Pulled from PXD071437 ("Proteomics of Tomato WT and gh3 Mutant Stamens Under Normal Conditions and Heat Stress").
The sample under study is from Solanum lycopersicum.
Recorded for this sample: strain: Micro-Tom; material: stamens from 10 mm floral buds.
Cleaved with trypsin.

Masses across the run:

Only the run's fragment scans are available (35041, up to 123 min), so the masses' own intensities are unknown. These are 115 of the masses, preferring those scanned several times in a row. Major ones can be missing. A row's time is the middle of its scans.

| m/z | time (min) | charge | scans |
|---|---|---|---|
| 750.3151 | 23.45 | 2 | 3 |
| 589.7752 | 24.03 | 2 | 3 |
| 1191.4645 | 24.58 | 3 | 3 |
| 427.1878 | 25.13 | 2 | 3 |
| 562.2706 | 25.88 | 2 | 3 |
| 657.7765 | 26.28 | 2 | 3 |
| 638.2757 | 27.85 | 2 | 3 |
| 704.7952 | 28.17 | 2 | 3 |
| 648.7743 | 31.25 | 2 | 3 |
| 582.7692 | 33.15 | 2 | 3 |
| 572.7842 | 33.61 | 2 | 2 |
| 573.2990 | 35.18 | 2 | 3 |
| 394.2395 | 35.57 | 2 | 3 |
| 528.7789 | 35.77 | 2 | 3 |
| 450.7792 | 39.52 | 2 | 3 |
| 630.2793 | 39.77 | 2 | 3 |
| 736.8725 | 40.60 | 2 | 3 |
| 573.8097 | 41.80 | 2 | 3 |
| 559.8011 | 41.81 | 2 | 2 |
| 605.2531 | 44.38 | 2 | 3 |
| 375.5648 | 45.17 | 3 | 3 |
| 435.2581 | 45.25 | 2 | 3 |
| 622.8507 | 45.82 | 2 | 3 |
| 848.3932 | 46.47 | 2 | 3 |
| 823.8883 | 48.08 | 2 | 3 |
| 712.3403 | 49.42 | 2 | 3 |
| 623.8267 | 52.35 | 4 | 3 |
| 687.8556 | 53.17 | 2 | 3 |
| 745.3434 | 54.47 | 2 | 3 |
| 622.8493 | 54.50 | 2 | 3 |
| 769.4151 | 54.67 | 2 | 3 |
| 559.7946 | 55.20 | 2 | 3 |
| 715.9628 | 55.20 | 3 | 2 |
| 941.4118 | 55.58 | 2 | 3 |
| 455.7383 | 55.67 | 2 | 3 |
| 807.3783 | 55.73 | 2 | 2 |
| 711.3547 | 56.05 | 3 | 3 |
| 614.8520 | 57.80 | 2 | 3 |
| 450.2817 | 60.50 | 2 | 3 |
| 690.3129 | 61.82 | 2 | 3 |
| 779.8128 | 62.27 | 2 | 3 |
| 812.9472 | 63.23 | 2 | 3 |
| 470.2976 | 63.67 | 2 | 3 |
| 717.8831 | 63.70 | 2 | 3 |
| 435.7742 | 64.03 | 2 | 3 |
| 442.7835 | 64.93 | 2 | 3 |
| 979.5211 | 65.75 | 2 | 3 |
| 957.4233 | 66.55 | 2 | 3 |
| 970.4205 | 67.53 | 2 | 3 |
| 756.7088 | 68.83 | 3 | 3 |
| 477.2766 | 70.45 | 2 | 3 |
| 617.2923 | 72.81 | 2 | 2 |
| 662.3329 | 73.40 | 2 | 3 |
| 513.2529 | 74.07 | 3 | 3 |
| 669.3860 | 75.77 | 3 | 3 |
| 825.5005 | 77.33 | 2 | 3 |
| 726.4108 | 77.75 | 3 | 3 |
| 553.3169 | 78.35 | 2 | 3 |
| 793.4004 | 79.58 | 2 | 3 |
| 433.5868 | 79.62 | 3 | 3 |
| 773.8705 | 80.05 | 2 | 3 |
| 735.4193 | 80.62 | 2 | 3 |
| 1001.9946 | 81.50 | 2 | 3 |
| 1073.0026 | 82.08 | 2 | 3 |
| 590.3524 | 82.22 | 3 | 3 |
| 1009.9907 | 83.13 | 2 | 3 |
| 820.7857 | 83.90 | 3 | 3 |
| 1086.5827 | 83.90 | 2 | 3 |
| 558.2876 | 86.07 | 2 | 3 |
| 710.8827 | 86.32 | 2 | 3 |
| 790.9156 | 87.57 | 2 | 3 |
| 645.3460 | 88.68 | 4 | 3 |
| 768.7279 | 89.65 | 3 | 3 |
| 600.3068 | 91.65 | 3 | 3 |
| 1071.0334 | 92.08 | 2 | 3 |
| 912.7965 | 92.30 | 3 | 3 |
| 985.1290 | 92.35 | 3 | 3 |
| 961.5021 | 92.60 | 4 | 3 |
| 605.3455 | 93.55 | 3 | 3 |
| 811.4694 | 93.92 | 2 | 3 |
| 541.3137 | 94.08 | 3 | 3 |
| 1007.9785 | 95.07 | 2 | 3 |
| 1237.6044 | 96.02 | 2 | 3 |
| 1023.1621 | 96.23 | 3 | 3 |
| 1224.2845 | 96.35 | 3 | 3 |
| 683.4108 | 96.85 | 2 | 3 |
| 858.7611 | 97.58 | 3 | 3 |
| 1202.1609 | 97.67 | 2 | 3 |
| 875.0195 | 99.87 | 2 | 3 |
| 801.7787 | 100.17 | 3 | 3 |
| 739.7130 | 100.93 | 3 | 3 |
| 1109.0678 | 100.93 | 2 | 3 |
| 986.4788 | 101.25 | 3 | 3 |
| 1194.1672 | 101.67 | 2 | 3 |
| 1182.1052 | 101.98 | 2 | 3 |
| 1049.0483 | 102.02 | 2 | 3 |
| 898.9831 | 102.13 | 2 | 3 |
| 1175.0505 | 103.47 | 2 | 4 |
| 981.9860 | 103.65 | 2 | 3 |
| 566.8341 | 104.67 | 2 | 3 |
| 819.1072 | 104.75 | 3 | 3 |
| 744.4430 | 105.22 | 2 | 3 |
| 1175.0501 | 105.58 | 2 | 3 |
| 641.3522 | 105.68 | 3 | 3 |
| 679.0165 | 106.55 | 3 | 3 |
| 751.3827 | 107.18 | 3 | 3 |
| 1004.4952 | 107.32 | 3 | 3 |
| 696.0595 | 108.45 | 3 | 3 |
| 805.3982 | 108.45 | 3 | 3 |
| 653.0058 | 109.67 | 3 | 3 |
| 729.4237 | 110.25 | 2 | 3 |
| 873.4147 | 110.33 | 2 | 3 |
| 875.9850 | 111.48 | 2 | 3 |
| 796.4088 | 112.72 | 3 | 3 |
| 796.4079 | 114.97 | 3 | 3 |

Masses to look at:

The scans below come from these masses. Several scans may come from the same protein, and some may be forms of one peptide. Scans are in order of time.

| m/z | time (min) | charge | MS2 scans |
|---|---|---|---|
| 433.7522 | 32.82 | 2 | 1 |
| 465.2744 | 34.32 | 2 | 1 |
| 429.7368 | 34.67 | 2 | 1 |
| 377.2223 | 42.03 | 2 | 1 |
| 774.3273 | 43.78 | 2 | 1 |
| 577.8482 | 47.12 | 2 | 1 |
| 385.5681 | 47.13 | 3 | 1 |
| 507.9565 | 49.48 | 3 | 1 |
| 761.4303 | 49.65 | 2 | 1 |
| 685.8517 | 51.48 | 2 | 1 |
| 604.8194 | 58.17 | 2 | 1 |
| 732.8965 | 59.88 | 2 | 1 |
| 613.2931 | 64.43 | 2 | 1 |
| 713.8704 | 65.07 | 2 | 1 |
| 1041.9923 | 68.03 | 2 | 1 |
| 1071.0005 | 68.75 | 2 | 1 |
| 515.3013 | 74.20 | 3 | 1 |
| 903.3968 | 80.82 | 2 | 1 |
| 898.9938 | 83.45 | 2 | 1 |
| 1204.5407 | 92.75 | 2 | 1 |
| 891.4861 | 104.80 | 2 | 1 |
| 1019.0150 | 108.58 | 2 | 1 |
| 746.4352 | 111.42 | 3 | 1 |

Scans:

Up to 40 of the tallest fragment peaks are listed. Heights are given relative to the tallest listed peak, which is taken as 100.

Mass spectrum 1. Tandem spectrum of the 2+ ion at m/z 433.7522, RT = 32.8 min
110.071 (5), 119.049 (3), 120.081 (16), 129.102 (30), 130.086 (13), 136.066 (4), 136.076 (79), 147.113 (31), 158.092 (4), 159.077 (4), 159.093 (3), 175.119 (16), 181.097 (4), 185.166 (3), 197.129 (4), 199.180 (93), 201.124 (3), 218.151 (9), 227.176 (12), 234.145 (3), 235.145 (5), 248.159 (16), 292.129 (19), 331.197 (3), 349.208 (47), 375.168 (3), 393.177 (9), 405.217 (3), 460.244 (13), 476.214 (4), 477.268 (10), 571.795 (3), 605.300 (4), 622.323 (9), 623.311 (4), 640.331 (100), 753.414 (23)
Annotation: 129.102 -> y1-H2O, 130.086 -> y1-NH3, 136.076 -> immonium Y, 147.113 -> y1, 199.180 -> a2, 227.176 -> b2, 248.159 -> y2, 292.129 -> YQ internal, 331.197 -> y3-H2O, 349.208 -> y3, 375.168 -> YQT-H2O internal, 393.177 -> YQT internal, 460.244 -> y4-NH3, 477.268 -> y4, 622.323 -> y5-H2O, 640.331 -> y5, 753.414 -> y6
First choice: LIYQTTK (firm)
Protein: 60S ribosomal protein L34 (LOC101254152, A0A3Q7F8X4)

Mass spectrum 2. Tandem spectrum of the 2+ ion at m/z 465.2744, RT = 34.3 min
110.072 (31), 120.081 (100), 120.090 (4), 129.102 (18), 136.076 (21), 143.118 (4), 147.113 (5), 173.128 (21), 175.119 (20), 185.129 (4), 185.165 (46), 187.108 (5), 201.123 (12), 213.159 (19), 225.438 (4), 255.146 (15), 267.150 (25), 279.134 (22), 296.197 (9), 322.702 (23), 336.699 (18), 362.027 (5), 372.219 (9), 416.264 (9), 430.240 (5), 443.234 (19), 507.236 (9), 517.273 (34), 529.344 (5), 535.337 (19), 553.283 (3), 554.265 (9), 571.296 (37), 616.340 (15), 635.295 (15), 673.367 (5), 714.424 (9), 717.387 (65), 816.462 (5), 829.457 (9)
Annotation: 175.119 -> y1, 185.165 -> a2, 213.159 -> b2, 255.146 -> y2-NH3, 296.197 -> b3-H2O, 430.240 -> y4, 517.273 -> y5, 616.340 -> y6, 717.387 -> y7, 816.462 -> y8
First choice: IVTVSASPR (firm)
Protein: AB hydrolase-1 domain-containing protein (LOC101244450, A0A3Q7F176)

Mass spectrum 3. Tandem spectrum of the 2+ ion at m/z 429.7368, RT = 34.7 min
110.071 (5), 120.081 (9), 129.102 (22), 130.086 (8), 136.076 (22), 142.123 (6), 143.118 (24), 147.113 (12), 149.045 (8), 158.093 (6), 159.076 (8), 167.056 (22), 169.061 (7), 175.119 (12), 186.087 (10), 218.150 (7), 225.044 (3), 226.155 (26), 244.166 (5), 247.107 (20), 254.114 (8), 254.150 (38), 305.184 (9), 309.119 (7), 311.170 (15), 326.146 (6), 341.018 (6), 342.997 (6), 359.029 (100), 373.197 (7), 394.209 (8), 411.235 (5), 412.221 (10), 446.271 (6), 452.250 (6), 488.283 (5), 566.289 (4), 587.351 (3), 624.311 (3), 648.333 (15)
Annotation: 129.102 -> y1-H2O, 130.086 -> y1-NH3, 147.113 -> y1, 254.114 -> b3-H2O, 452.250 -> b5-H2O, 488.283 -> y5, 587.351 -> y6
First choice: [Acetyl]-ASAVVANGK (fair)
Protein: Nicotinate phosphoribosyltransferase (LOC101248459, A0A3Q7G646), if the peptide is right

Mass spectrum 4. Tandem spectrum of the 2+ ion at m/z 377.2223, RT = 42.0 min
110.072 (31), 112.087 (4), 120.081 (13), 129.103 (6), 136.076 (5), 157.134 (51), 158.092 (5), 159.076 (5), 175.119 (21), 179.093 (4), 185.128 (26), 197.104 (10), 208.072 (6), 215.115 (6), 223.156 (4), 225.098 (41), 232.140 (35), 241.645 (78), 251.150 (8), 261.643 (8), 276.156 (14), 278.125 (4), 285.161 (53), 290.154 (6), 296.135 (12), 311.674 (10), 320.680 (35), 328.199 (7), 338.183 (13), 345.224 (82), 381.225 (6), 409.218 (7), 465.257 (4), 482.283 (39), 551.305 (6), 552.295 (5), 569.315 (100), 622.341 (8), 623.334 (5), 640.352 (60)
Annotation: 110.072 -> immonium H, 112.087 -> immonium R-NH3, 158.092 -> y1-NH3, 175.119 -> y1, 223.156 -> a2, 251.150 -> b2, 278.125 -> HSA-H2O internal, 296.135 -> HSA internal, 311.674 -> y6-H2O 2+, 320.680 -> y6 2+, 328.199 -> y3-NH3, 338.183 -> b3, 345.224 -> y3, 381.225 -> a4, 409.218 -> b4, 622.341 -> y6-H2O, 640.352 -> y6
First choice: LHSAVAR (tentative)
Protein: Uncharacterized protein (A0A3Q7ETT5), if the peptide is right

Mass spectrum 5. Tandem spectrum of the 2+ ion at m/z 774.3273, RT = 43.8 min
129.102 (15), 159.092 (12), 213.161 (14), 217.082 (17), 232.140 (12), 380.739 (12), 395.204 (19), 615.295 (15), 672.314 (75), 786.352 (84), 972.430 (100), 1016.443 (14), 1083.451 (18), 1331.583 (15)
Annotation: 159.092 -> immonium W, 217.082 -> b2, 232.140 -> y2, 395.204 -> y3, 615.295 -> y5, 672.314 -> y6, 786.352 -> y7, 972.430 -> y8, 1083.451 -> y9-NH3, 1331.583 -> y12
First choice: TDSGSQWNGGYYGR (firm)
Protein: DNA-binding protein (Q6R969)

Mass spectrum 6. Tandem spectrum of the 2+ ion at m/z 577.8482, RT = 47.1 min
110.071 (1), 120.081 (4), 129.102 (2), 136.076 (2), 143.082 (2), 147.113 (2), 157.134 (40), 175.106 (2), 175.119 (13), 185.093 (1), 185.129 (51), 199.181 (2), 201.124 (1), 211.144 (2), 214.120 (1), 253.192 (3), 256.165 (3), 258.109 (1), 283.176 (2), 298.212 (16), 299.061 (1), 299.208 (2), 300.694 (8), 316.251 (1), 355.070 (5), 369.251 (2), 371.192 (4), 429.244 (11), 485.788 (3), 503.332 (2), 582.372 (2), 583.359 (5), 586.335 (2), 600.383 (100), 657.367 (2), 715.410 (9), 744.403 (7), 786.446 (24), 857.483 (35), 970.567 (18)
Annotation: 143.082 -> AA internal, 157.134 -> a2, 175.119 -> y1, 185.093 -> PS internal, 185.129 -> b2, 201.124 -> SL internal, 256.165 -> LAA internal, 258.109 -> AAD internal, 298.212 -> b3, 300.694 -> y5 2+, 369.251 -> b4, 371.192 -> LAAD internal, 429.244 -> y8 2+, 485.788 -> y9 2+, 503.332 -> y4, 582.372 -> y5-H2O, 583.359 -> y5-NH3, 600.383 -> y5, 715.410 -> y6, 786.446 -> y7, 857.483 -> y8, 970.567 -> y9
First choice: ALLAADPSLKR (firm)
Protein: Uncharacterized protein (LOC101250127, A0A3Q7GZY4)

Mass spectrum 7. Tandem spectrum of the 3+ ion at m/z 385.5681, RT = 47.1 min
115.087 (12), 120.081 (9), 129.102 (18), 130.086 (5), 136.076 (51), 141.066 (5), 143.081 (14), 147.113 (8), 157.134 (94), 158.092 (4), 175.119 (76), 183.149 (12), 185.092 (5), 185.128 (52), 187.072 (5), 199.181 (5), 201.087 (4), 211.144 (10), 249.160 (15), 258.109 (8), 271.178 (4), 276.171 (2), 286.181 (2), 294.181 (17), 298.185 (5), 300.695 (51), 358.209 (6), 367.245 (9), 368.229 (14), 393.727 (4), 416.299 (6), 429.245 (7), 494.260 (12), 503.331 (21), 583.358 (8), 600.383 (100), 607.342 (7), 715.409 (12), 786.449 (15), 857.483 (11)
Same neutral mass as scan 6, in a different charge state and at about the same time. Shared peaks include that scan's y1, y4, y5, y5 2+, y6, y7, y8 and y8 2+.
Annotation: 115.087 -> AA-CO internal, 143.081 -> AA internal, 157.134 -> a2, 158.092 -> y1-NH3, 175.119 -> y1, 185.092 -> PS internal, 185.128 -> b2, 187.072 -> AD internal, 258.109 -> AAD internal, 300.695 -> y5 2+, 358.209 -> y6 2+, 393.727 -> y7 2+, 416.299 -> y3, 429.245 -> y8 2+, 503.331 -> y4, 583.358 -> y5-NH3, 600.383 -> y5, 715.409 -> y6, 786.449 -> y7, 857.483 -> y8
First choice: ALLAADPSLKR (firm)
Protein: Uncharacterized protein (LOC101250127, A0A3Q7GZY4)

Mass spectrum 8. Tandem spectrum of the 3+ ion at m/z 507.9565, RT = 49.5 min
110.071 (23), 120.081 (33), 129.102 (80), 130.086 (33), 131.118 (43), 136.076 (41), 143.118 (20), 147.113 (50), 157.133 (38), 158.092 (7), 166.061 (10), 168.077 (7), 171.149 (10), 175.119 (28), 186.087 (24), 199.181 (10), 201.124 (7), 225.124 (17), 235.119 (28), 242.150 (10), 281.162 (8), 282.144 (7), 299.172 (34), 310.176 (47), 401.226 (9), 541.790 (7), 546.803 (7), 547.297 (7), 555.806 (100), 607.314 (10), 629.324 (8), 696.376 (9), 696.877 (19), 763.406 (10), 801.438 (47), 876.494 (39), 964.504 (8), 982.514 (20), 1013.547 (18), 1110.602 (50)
Annotation: 110.071 -> immonium H, 129.102 -> y1-H2O, 130.086 -> y1-NH3, 136.076 -> immonium Y, 147.113 -> y1, 158.092 -> QG-CO internal, 186.087 -> QG internal, 225.124 -> b2-NH3, 235.119 -> PH internal, 242.150 -> b2, 281.162 -> b3-H2O, 282.144 -> b3-NH3, 299.172 -> b3, 310.176 -> y2, 546.803 -> y9-H2O 2+, 547.297 -> y9-NH3 2+, 555.806 -> y9 2+, 607.314 -> y5, 696.376 -> y12-NH3 2+, 763.406 -> y6, 876.494 -> y7, 1013.547 -> y8, 1110.602 -> y9
First choice: IQGIPHLRPAEYK (firm)
Protein: 60S ribosomal protein L34 (LOC101254152, A0A3Q7F8X4)

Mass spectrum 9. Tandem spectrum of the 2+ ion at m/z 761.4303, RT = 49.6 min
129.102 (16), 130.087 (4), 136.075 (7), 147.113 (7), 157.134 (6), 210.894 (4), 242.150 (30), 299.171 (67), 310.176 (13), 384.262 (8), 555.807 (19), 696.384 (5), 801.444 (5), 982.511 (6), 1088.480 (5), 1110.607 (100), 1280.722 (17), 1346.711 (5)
The same neutral mass as scan 8, at another charge and at about the same time. Recurring here: that scan's b2, b3, y1, y2, y9 and y9 2+.
Annotation: 129.102 -> y1-H2O, 130.087 -> y1-NH3, 136.075 -> immonium Y, 147.113 -> y1, 242.150 -> b2, 299.171 -> b3, 310.176 -> y2, 555.807 -> y9 2+, 1110.607 -> y9
First choice: IQGIPHLRPAEYK (good)
Protein: 60S ribosomal protein L34 (LOC101254152, A0A3Q7F8X4)

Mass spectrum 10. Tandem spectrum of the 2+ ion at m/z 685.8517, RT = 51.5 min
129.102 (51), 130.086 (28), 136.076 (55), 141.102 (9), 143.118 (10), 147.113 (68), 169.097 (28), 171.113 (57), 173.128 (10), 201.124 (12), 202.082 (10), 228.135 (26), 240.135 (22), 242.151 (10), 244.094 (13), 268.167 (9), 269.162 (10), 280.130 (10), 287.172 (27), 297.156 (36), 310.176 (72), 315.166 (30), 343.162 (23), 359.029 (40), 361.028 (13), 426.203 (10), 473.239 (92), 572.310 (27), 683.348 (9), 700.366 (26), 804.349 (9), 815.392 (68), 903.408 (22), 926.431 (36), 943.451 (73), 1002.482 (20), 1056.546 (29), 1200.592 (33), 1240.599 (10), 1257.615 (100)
Annotation: 129.102 -> y1-H2O, 130.086 -> y1-NH3, 136.076 -> immonium Y, 143.118 -> a2, 147.113 -> y1, 171.113 -> b2, 173.128 -> SL-CO internal, 201.124 -> SL internal, 202.082 -> GGS internal, 228.135 -> b3, 242.151 -> LQ internal, 244.094 -> QD internal, 287.172 -> a4, 297.156 -> b4-H2O, 310.176 -> y2, 315.166 -> b4, 343.162 -> DQV internal, 426.203 -> VYY internal, 473.239 -> y3, 572.310 -> y4, 683.348 -> y5-NH3, 700.366 -> y5, 815.392 -> y6, 926.431 -> y7-NH3, 943.451 -> y7, 1056.546 -> y8, 1200.592 -> y10, 1240.599 -> y11-NH3, 1257.615 -> y11
First choice: IGGSLQDQVYYK (firm)
Protein: Heparanase-like protein 2 (A0A3Q7H8D5)

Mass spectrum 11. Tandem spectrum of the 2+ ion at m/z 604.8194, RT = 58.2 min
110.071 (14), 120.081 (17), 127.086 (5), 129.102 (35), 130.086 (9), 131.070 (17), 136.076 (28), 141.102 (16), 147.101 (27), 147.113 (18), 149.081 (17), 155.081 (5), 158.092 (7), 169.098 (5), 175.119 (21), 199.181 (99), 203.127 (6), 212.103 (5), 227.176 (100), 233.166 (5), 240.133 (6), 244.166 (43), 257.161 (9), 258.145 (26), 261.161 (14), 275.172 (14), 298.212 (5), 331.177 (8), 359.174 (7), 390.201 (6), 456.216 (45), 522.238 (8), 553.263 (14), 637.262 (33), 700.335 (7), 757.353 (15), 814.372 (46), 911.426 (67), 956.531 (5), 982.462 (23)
Annotation: 120.081 -> immonium F, 127.086 -> PG-CO internal, 129.102 -> y1-H2O, 130.086 -> y1-NH3, 136.076 -> immonium Y, 141.102 -> AP-CO internal, 147.113 -> y1, 155.081 -> PG internal, 169.098 -> AP internal, 199.181 -> a2, 212.103 -> PGG internal, 227.176 -> b2, 257.161 -> y2-H2O, 258.145 -> y2-NH3, 275.172 -> y2, 298.212 -> b3, 359.174 -> PGGF internal, 390.201 -> y3, 456.216 -> y8 2+, 522.238 -> PGGFY internal, 553.263 -> y4, 637.262 -> PGGFYD internal, 700.335 -> y5, 757.353 -> y6, 814.372 -> y7, 911.426 -> y8, 982.462 -> y9
First choice: ILAPGGFYDQK (firm)
Protein: Heparanase-like protein 2 (A0A3Q7H8D5)

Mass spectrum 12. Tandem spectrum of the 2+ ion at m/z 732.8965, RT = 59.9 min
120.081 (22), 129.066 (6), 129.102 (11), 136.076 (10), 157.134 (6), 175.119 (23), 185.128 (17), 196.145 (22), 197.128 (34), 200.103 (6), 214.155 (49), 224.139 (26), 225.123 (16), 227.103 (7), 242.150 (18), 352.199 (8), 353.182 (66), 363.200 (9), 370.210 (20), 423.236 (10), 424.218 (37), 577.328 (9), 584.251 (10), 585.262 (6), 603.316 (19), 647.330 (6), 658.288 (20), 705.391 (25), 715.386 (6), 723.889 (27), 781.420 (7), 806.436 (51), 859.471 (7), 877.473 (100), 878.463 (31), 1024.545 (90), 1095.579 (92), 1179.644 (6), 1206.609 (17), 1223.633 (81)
Annotation: 120.081 -> immonium F, 175.119 -> y1, 200.103 -> QA internal, 214.155 -> a2, 224.139 -> b2-H2O, 225.123 -> b2-NH3, 242.150 -> b2, 352.199 -> b3-H2O, 353.182 -> b3-NH3, 363.200 -> y3, 370.210 -> b3, 423.236 -> b4-H2O, 424.218 -> b4-NH3, 577.328 -> y5, 603.316 -> y11-H2O 2+, 705.391 -> y6, 723.889 -> prec-H2O 2+, 806.436 -> y7, 859.471 -> y8-H2O, 877.473 -> y8, 1024.545 -> y9, 1095.579 -> y10, 1206.609 -> y11-NH3, 1223.633 -> y11
First choice: QLQAFATQTLTSR (firm)
Protein: Golgi apparatus membrane protein TVP23 (A0A3Q7H2L2)

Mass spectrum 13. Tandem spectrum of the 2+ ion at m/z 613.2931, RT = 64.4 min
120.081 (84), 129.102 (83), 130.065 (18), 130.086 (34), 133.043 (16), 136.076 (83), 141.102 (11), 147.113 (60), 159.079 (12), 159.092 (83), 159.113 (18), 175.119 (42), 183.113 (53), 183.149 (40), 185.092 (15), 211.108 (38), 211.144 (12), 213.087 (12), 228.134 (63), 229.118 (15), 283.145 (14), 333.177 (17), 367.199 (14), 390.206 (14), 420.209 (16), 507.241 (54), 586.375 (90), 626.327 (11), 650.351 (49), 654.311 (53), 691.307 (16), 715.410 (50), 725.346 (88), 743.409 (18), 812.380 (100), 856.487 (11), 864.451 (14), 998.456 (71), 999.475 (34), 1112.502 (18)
Annotation: 120.081 -> immonium F, 129.102 -> y1-H2O, 130.086 -> y1-NH3, 147.113 -> y1, 159.092 -> immonium W, 211.108 -> b2-NH3, 228.134 -> b2, 333.177 -> y3, 420.209 -> y4, 507.241 -> y5, 654.311 -> y6, 725.346 -> y7, 812.380 -> y8, 998.456 -> y9, 1112.502 -> y10
First choice: LNWSAFSSGEK (firm)
Protein: DNA-binding protein (Q6R969)

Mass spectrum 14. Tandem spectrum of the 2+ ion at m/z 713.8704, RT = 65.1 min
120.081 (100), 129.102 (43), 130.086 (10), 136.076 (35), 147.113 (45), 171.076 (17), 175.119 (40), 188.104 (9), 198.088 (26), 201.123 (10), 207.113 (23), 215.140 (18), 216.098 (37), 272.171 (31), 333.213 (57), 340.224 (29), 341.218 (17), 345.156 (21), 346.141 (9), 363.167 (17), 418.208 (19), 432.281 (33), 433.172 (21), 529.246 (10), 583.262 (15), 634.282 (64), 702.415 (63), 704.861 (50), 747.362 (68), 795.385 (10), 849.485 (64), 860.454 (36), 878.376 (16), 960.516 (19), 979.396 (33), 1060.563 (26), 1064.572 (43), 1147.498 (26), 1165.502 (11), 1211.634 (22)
Annotation: 120.081 -> immonium F, 129.102 -> y1-H2O, 130.086 -> y1-NH3, 147.113 -> y1, 188.104 -> a2, 198.088 -> b2-H2O, 216.098 -> b2, 333.213 -> y3, 345.156 -> b3-H2O, 346.141 -> b3-NH3, 363.167 -> b3, 418.208 -> FGNV internal, 432.281 -> y4, 433.172 -> b4-NH3, 702.415 -> y7, 704.861 -> prec-H2O 2+, 849.485 -> y8, 878.376 -> b8-H2O, 960.516 -> y9-NH3, 1064.572 -> y10, 1211.634 -> y11
First choice: QSFSQFGNVVSVK (firm)
Protein: DNA-binding protein (Q6R969)

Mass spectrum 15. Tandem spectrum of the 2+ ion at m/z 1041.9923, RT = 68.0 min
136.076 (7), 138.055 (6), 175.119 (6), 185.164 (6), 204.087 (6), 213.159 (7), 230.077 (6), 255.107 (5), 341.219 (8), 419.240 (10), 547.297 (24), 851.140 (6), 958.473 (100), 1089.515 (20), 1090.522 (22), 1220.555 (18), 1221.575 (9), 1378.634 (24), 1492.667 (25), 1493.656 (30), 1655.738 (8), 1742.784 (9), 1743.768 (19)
Annotation: 136.076 -> immonium Y, 175.119 -> y1, 185.164 -> a2, 213.159 -> b2, 341.219 -> b3, 419.240 -> y3, 547.297 -> y4, 958.473 -> y8, 1089.515 -> y9, 1090.522 -> y9 isotope, 1220.555 -> y10, 1378.634 -> y12, 1492.667 -> y13, 1655.738 -> y14, 1743.768 -> b16-H2O
First choice: VLQSYNGTMMPNAEQPFR (firm)
Protein: DNA-binding protein (Q6R969)

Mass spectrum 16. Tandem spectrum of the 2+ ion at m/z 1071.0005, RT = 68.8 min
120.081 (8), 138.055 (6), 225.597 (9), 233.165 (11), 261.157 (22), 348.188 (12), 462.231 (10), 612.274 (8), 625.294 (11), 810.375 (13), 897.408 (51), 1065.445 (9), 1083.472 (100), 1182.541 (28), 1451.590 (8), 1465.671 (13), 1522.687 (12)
Annotation: 120.081 -> immonium F, 233.165 -> a2, 261.157 -> b2, 348.188 -> b3, 462.231 -> y5, 612.274 -> PSSGPW internal, 625.294 -> y6, 810.375 -> y9, 897.408 -> y10, 1083.472 -> y12, 1182.541 -> y13, 1465.671 -> y15, 1522.687 -> y16
First choice: LFSPSSGPWVGESGGAYNSGGK (good)
Protein: Heparanase-like protein 2 (A0A3Q7H8D5)

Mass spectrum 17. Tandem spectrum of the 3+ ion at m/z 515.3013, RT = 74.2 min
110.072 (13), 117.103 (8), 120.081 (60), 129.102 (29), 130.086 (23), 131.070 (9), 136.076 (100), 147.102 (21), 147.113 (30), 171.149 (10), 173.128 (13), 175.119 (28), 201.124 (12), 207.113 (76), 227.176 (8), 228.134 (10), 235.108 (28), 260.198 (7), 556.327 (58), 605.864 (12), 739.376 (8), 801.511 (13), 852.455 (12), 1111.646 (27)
Annotation: 129.102 -> y1-H2O, 130.086 -> y1-NH3, 136.076 -> immonium Y, 147.113 -> y1, 207.113 -> a2, 227.176 -> LL internal, 235.108 -> b2, 260.198 -> y2, 556.327 -> y9 2+, 605.864 -> y10 2+, 739.376 -> PQRVEE internal, 1111.646 -> y9
First choice: AYVVPQRVEELLK (good)
Protein: Nicotinate phosphoribosyltransferase (LOC101248459, A0A3Q7G646)

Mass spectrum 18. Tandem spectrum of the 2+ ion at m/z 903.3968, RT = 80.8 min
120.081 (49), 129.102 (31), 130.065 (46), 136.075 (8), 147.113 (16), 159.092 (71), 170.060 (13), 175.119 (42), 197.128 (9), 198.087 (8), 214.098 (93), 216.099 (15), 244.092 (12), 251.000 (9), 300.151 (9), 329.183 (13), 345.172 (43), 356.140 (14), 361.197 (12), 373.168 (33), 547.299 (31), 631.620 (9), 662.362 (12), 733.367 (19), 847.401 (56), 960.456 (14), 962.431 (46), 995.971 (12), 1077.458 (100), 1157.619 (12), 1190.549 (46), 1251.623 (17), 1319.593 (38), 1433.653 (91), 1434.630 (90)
Annotation: 159.092 -> immonium W, 175.119 -> y1, 216.099 -> NE-CO internal, 244.092 -> NE internal, 345.172 -> a2, 361.197 -> y2, 373.168 -> b2, 547.299 -> y4, 733.367 -> y6, 847.401 -> y7, 962.431 -> y8, 1077.458 -> y9, 1190.549 -> y10, 1319.593 -> y11, 1433.653 -> y12
First choice: WWNEIDDNGESVWR (firm)
Protein: Golgi apparatus membrane protein TVP23 (A0A3Q7H2L2)

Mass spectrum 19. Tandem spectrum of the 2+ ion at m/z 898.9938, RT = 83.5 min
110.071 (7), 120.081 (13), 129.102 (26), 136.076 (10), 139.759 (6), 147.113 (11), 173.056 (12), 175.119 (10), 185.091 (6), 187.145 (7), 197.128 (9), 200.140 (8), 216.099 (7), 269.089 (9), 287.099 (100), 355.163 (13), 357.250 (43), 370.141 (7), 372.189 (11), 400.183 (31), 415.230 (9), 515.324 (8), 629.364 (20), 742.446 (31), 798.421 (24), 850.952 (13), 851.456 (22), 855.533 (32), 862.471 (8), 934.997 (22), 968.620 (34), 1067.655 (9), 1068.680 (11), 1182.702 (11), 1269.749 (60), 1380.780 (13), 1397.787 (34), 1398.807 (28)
Annotation: 129.102 -> y1-H2O, 147.113 -> y1, 173.056 -> b2, 216.099 -> QS internal, 269.089 -> b3-H2O, 287.099 -> b3, 357.250 -> y3, 372.189 -> a4, 400.183 -> b4, 515.324 -> y5, 629.364 -> y6, 742.446 -> y7, 855.533 -> y8, 968.620 -> y9, 1182.702 -> y11, 1269.749 -> y12, 1380.780 -> y13-NH3
First choice: DGNIQSDVLLLNGTPLK (firm)
Protein: Heparanase-like protein 2 (A0A3Q7H8D5)

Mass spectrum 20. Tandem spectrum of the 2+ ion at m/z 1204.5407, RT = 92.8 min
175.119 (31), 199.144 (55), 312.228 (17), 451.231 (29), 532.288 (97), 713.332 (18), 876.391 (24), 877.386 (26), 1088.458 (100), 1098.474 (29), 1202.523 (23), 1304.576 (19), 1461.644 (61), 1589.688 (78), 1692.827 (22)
Annotation: 175.119 -> y1, 199.144 -> b2, 312.228 -> b3, 451.231 -> y3, 713.332 -> y5, 876.391 -> y6, 1202.523 -> y9, 1461.644 -> y12, 1589.688 -> y14
First choice: VVLFDNMGAGTTNPDYFDFER (good)
Protein: AB hydrolase-1 domain-containing protein (LOC101244450, A0A3Q7F176)

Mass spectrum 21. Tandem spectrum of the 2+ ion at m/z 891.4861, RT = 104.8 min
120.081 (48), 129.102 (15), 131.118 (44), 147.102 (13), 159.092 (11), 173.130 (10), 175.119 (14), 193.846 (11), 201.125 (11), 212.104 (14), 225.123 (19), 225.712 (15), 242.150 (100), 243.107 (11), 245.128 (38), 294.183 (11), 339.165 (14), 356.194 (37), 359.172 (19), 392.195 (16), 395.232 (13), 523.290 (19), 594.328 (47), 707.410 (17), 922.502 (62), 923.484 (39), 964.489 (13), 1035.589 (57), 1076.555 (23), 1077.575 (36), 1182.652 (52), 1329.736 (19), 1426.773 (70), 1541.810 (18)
Annotation: 120.081 -> immonium F, 129.102 -> y1-H2O, 173.130 -> LS-CO internal, 201.125 -> LS internal, 212.104 -> NP internal, 225.123 -> b2-NH3, 242.150 -> b2, 243.107 -> QN internal, 245.128 -> PF internal, 294.183 -> y2, 339.165 -> b3-NH3, 356.194 -> b3, 359.172 -> NPF internal, 395.232 -> y3, 523.290 -> y4, 594.328 -> y5, 707.410 -> y6, 922.502 -> y8, 1035.589 -> y9, 1182.652 -> y10, 1329.736 -> y11, 1426.773 -> y12
First choice: LQNPFFLSQIAQTFK (firm)
Protein: Heparanase-like protein 2 (A0A3Q7H8D5)

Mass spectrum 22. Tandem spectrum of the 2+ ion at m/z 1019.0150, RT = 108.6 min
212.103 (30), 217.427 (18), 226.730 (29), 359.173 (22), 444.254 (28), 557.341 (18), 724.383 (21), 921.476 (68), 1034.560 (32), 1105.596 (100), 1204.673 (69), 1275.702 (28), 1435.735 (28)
Annotation: 212.103 -> PN internal, 359.173 -> PNF internal, 921.476 -> y8, 1034.560 -> y9, 1105.596 -> y10, 1204.673 -> y11, 1275.702 -> y12, 1435.735 -> y13
First choice: SGVPNFC[Carbamidomethyl]AVALALNDLGYR (good)
Protein: Nicotinate phosphoribosyltransferase (LOC101248459, A0A3Q7G646)

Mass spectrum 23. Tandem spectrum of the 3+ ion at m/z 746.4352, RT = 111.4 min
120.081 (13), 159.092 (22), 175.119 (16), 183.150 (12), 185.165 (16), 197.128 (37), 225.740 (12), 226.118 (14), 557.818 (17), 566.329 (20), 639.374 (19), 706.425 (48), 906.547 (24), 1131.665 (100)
Annotation: 120.081 -> immonium F, 175.119 -> y1, 185.165 -> a2, 226.118 -> PQ internal, 557.818 -> y10-NH3 2+, 566.329 -> y10 2+, 639.374 -> b6, 706.425 -> y6, 906.547 -> y8, 1131.665 -> y10
First choice: LVDPTLPISVAPQSIVFATLR (good)
Protein: Heparanase-like protein 2 (A0A3Q7H8D5)

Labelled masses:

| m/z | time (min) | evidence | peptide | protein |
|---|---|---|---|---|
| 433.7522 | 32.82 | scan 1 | LIYQTTK | 60S ribosomal protein L34 (A0A3Q7F8X4) |
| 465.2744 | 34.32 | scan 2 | IVTVSASPR | AB hydrolase-1 domain-containing protein (A0A3Q7F176) |
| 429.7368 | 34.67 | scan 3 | [Acetyl]-ASAVVANGK (uncertain) | Nicotinate phosphoribosyltransferase (A0A3Q7G646), if the peptide is right |
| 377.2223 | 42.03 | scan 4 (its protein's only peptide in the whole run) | LHSAVAR (uncertain) | Uncharacterized protein (A0A3Q7ETT5), if the peptide is right (rests on one peptide) |
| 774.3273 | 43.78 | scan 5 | TDSGSQWNGGYYGR | DNA-binding protein (Q6R969) |
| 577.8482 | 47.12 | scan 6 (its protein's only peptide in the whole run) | ALLAADPSLKR | Uncharacterized protein (A0A3Q7GZY4) (rests on one peptide) |
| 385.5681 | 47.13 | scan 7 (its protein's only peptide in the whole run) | ALLAADPSLKR | Uncharacterized protein (A0A3Q7GZY4) (rests on one peptide) |
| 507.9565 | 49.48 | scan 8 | IQGIPHLRPAEYK | 60S ribosomal protein L34 (A0A3Q7F8X4) |
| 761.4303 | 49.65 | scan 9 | IQGIPHLRPAEYK | 60S ribosomal protein L34 (A0A3Q7F8X4) |
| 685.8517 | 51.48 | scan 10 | IGGSLQDQVYYK | Heparanase-like protein 2 (A0A3Q7H8D5) |
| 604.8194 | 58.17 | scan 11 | ILAPGGFYDQK | Heparanase-like protein 2 (A0A3Q7H8D5) |
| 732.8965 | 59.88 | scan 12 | QLQAFATQTLTSR | Golgi apparatus membrane protein TVP23 (A0A3Q7H2L2) |
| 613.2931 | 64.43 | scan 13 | LNWSAFSSGEK | DNA-binding protein (Q6R969) |
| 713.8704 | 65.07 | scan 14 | QSFSQFGNVVSVK | DNA-binding protein (Q6R969) |
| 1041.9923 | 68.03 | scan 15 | VLQSYNGTMMPNAEQPFR | DNA-binding protein (Q6R969) |
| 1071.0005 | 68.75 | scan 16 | LFSPSSGPWVGESGGAYNSGGK | Heparanase-like protein 2 (A0A3Q7H8D5) |
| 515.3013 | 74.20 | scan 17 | AYVVPQRVEELLK | Nicotinate phosphoribosyltransferase (A0A3Q7G646) |
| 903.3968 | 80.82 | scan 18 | WWNEIDDNGESVWR | Golgi apparatus membrane protein TVP23 (A0A3Q7H2L2) |
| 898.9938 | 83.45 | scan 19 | DGNIQSDVLLLNGTPLK | Heparanase-like protein 2 (A0A3Q7H8D5) |
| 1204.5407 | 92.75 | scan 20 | VVLFDNMGAGTTNPDYFDFER | AB hydrolase-1 domain-containing protein (A0A3Q7F176) |
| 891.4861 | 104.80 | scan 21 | LQNPFFLSQIAQTFK | Heparanase-like protein 2 (A0A3Q7H8D5) |
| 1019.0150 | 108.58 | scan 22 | SGVPNFC[Carbamidomethyl]AVALALNDLGYR | Nicotinate phosphoribosyltransferase (A0A3Q7G646) |
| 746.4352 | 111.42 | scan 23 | LVDPTLPISVAPQSIVFATLR | Heparanase-like protein 2 (A0A3Q7H8D5) |

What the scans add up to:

- Scans 1, 8 and 9: 2 peptides of 60S ribosomal protein L34 (LOC101254152, A0A3Q7F8X4). These scans cover residues 30-36 and 51-63 of its 120 residues.
- Scans 2 and 20: 2 peptides of AB hydrolase-1 domain-containing protein (LOC101244450, A0A3Q7F176). These scans cover residues 46-66 and 115-123 of its 270 residues.
- Scans 5, 13, 14 and 15: 4 peptides of DNA-binding protein (Q6R969). These scans cover residues 136-164, 314-326 and 376-389 of its 428 residues.
- Scans 10, 11, 16, 19, 21 and 23: 6 peptides of Heparanase-like protein 2 (A0A3Q7H8D5). These scans cover residues 88-99, 235-245, 284-298, 306-327, 456-472 and 486-506 of its 514 residues.
- Scans 12 and 18: 2 peptides of Golgi apparatus membrane protein TVP23 (A0A3Q7H2L2). These scans cover residues 71-84 and 158-170 of its 182 residues.
- Scans 17 and 22: 2 peptides of Nicotinate phosphoribosyltransferase (LOC101248459, A0A3Q7G646). These scans cover residues 315-333 and 484-496 of its 566 residues. Scan 3 may belong here too.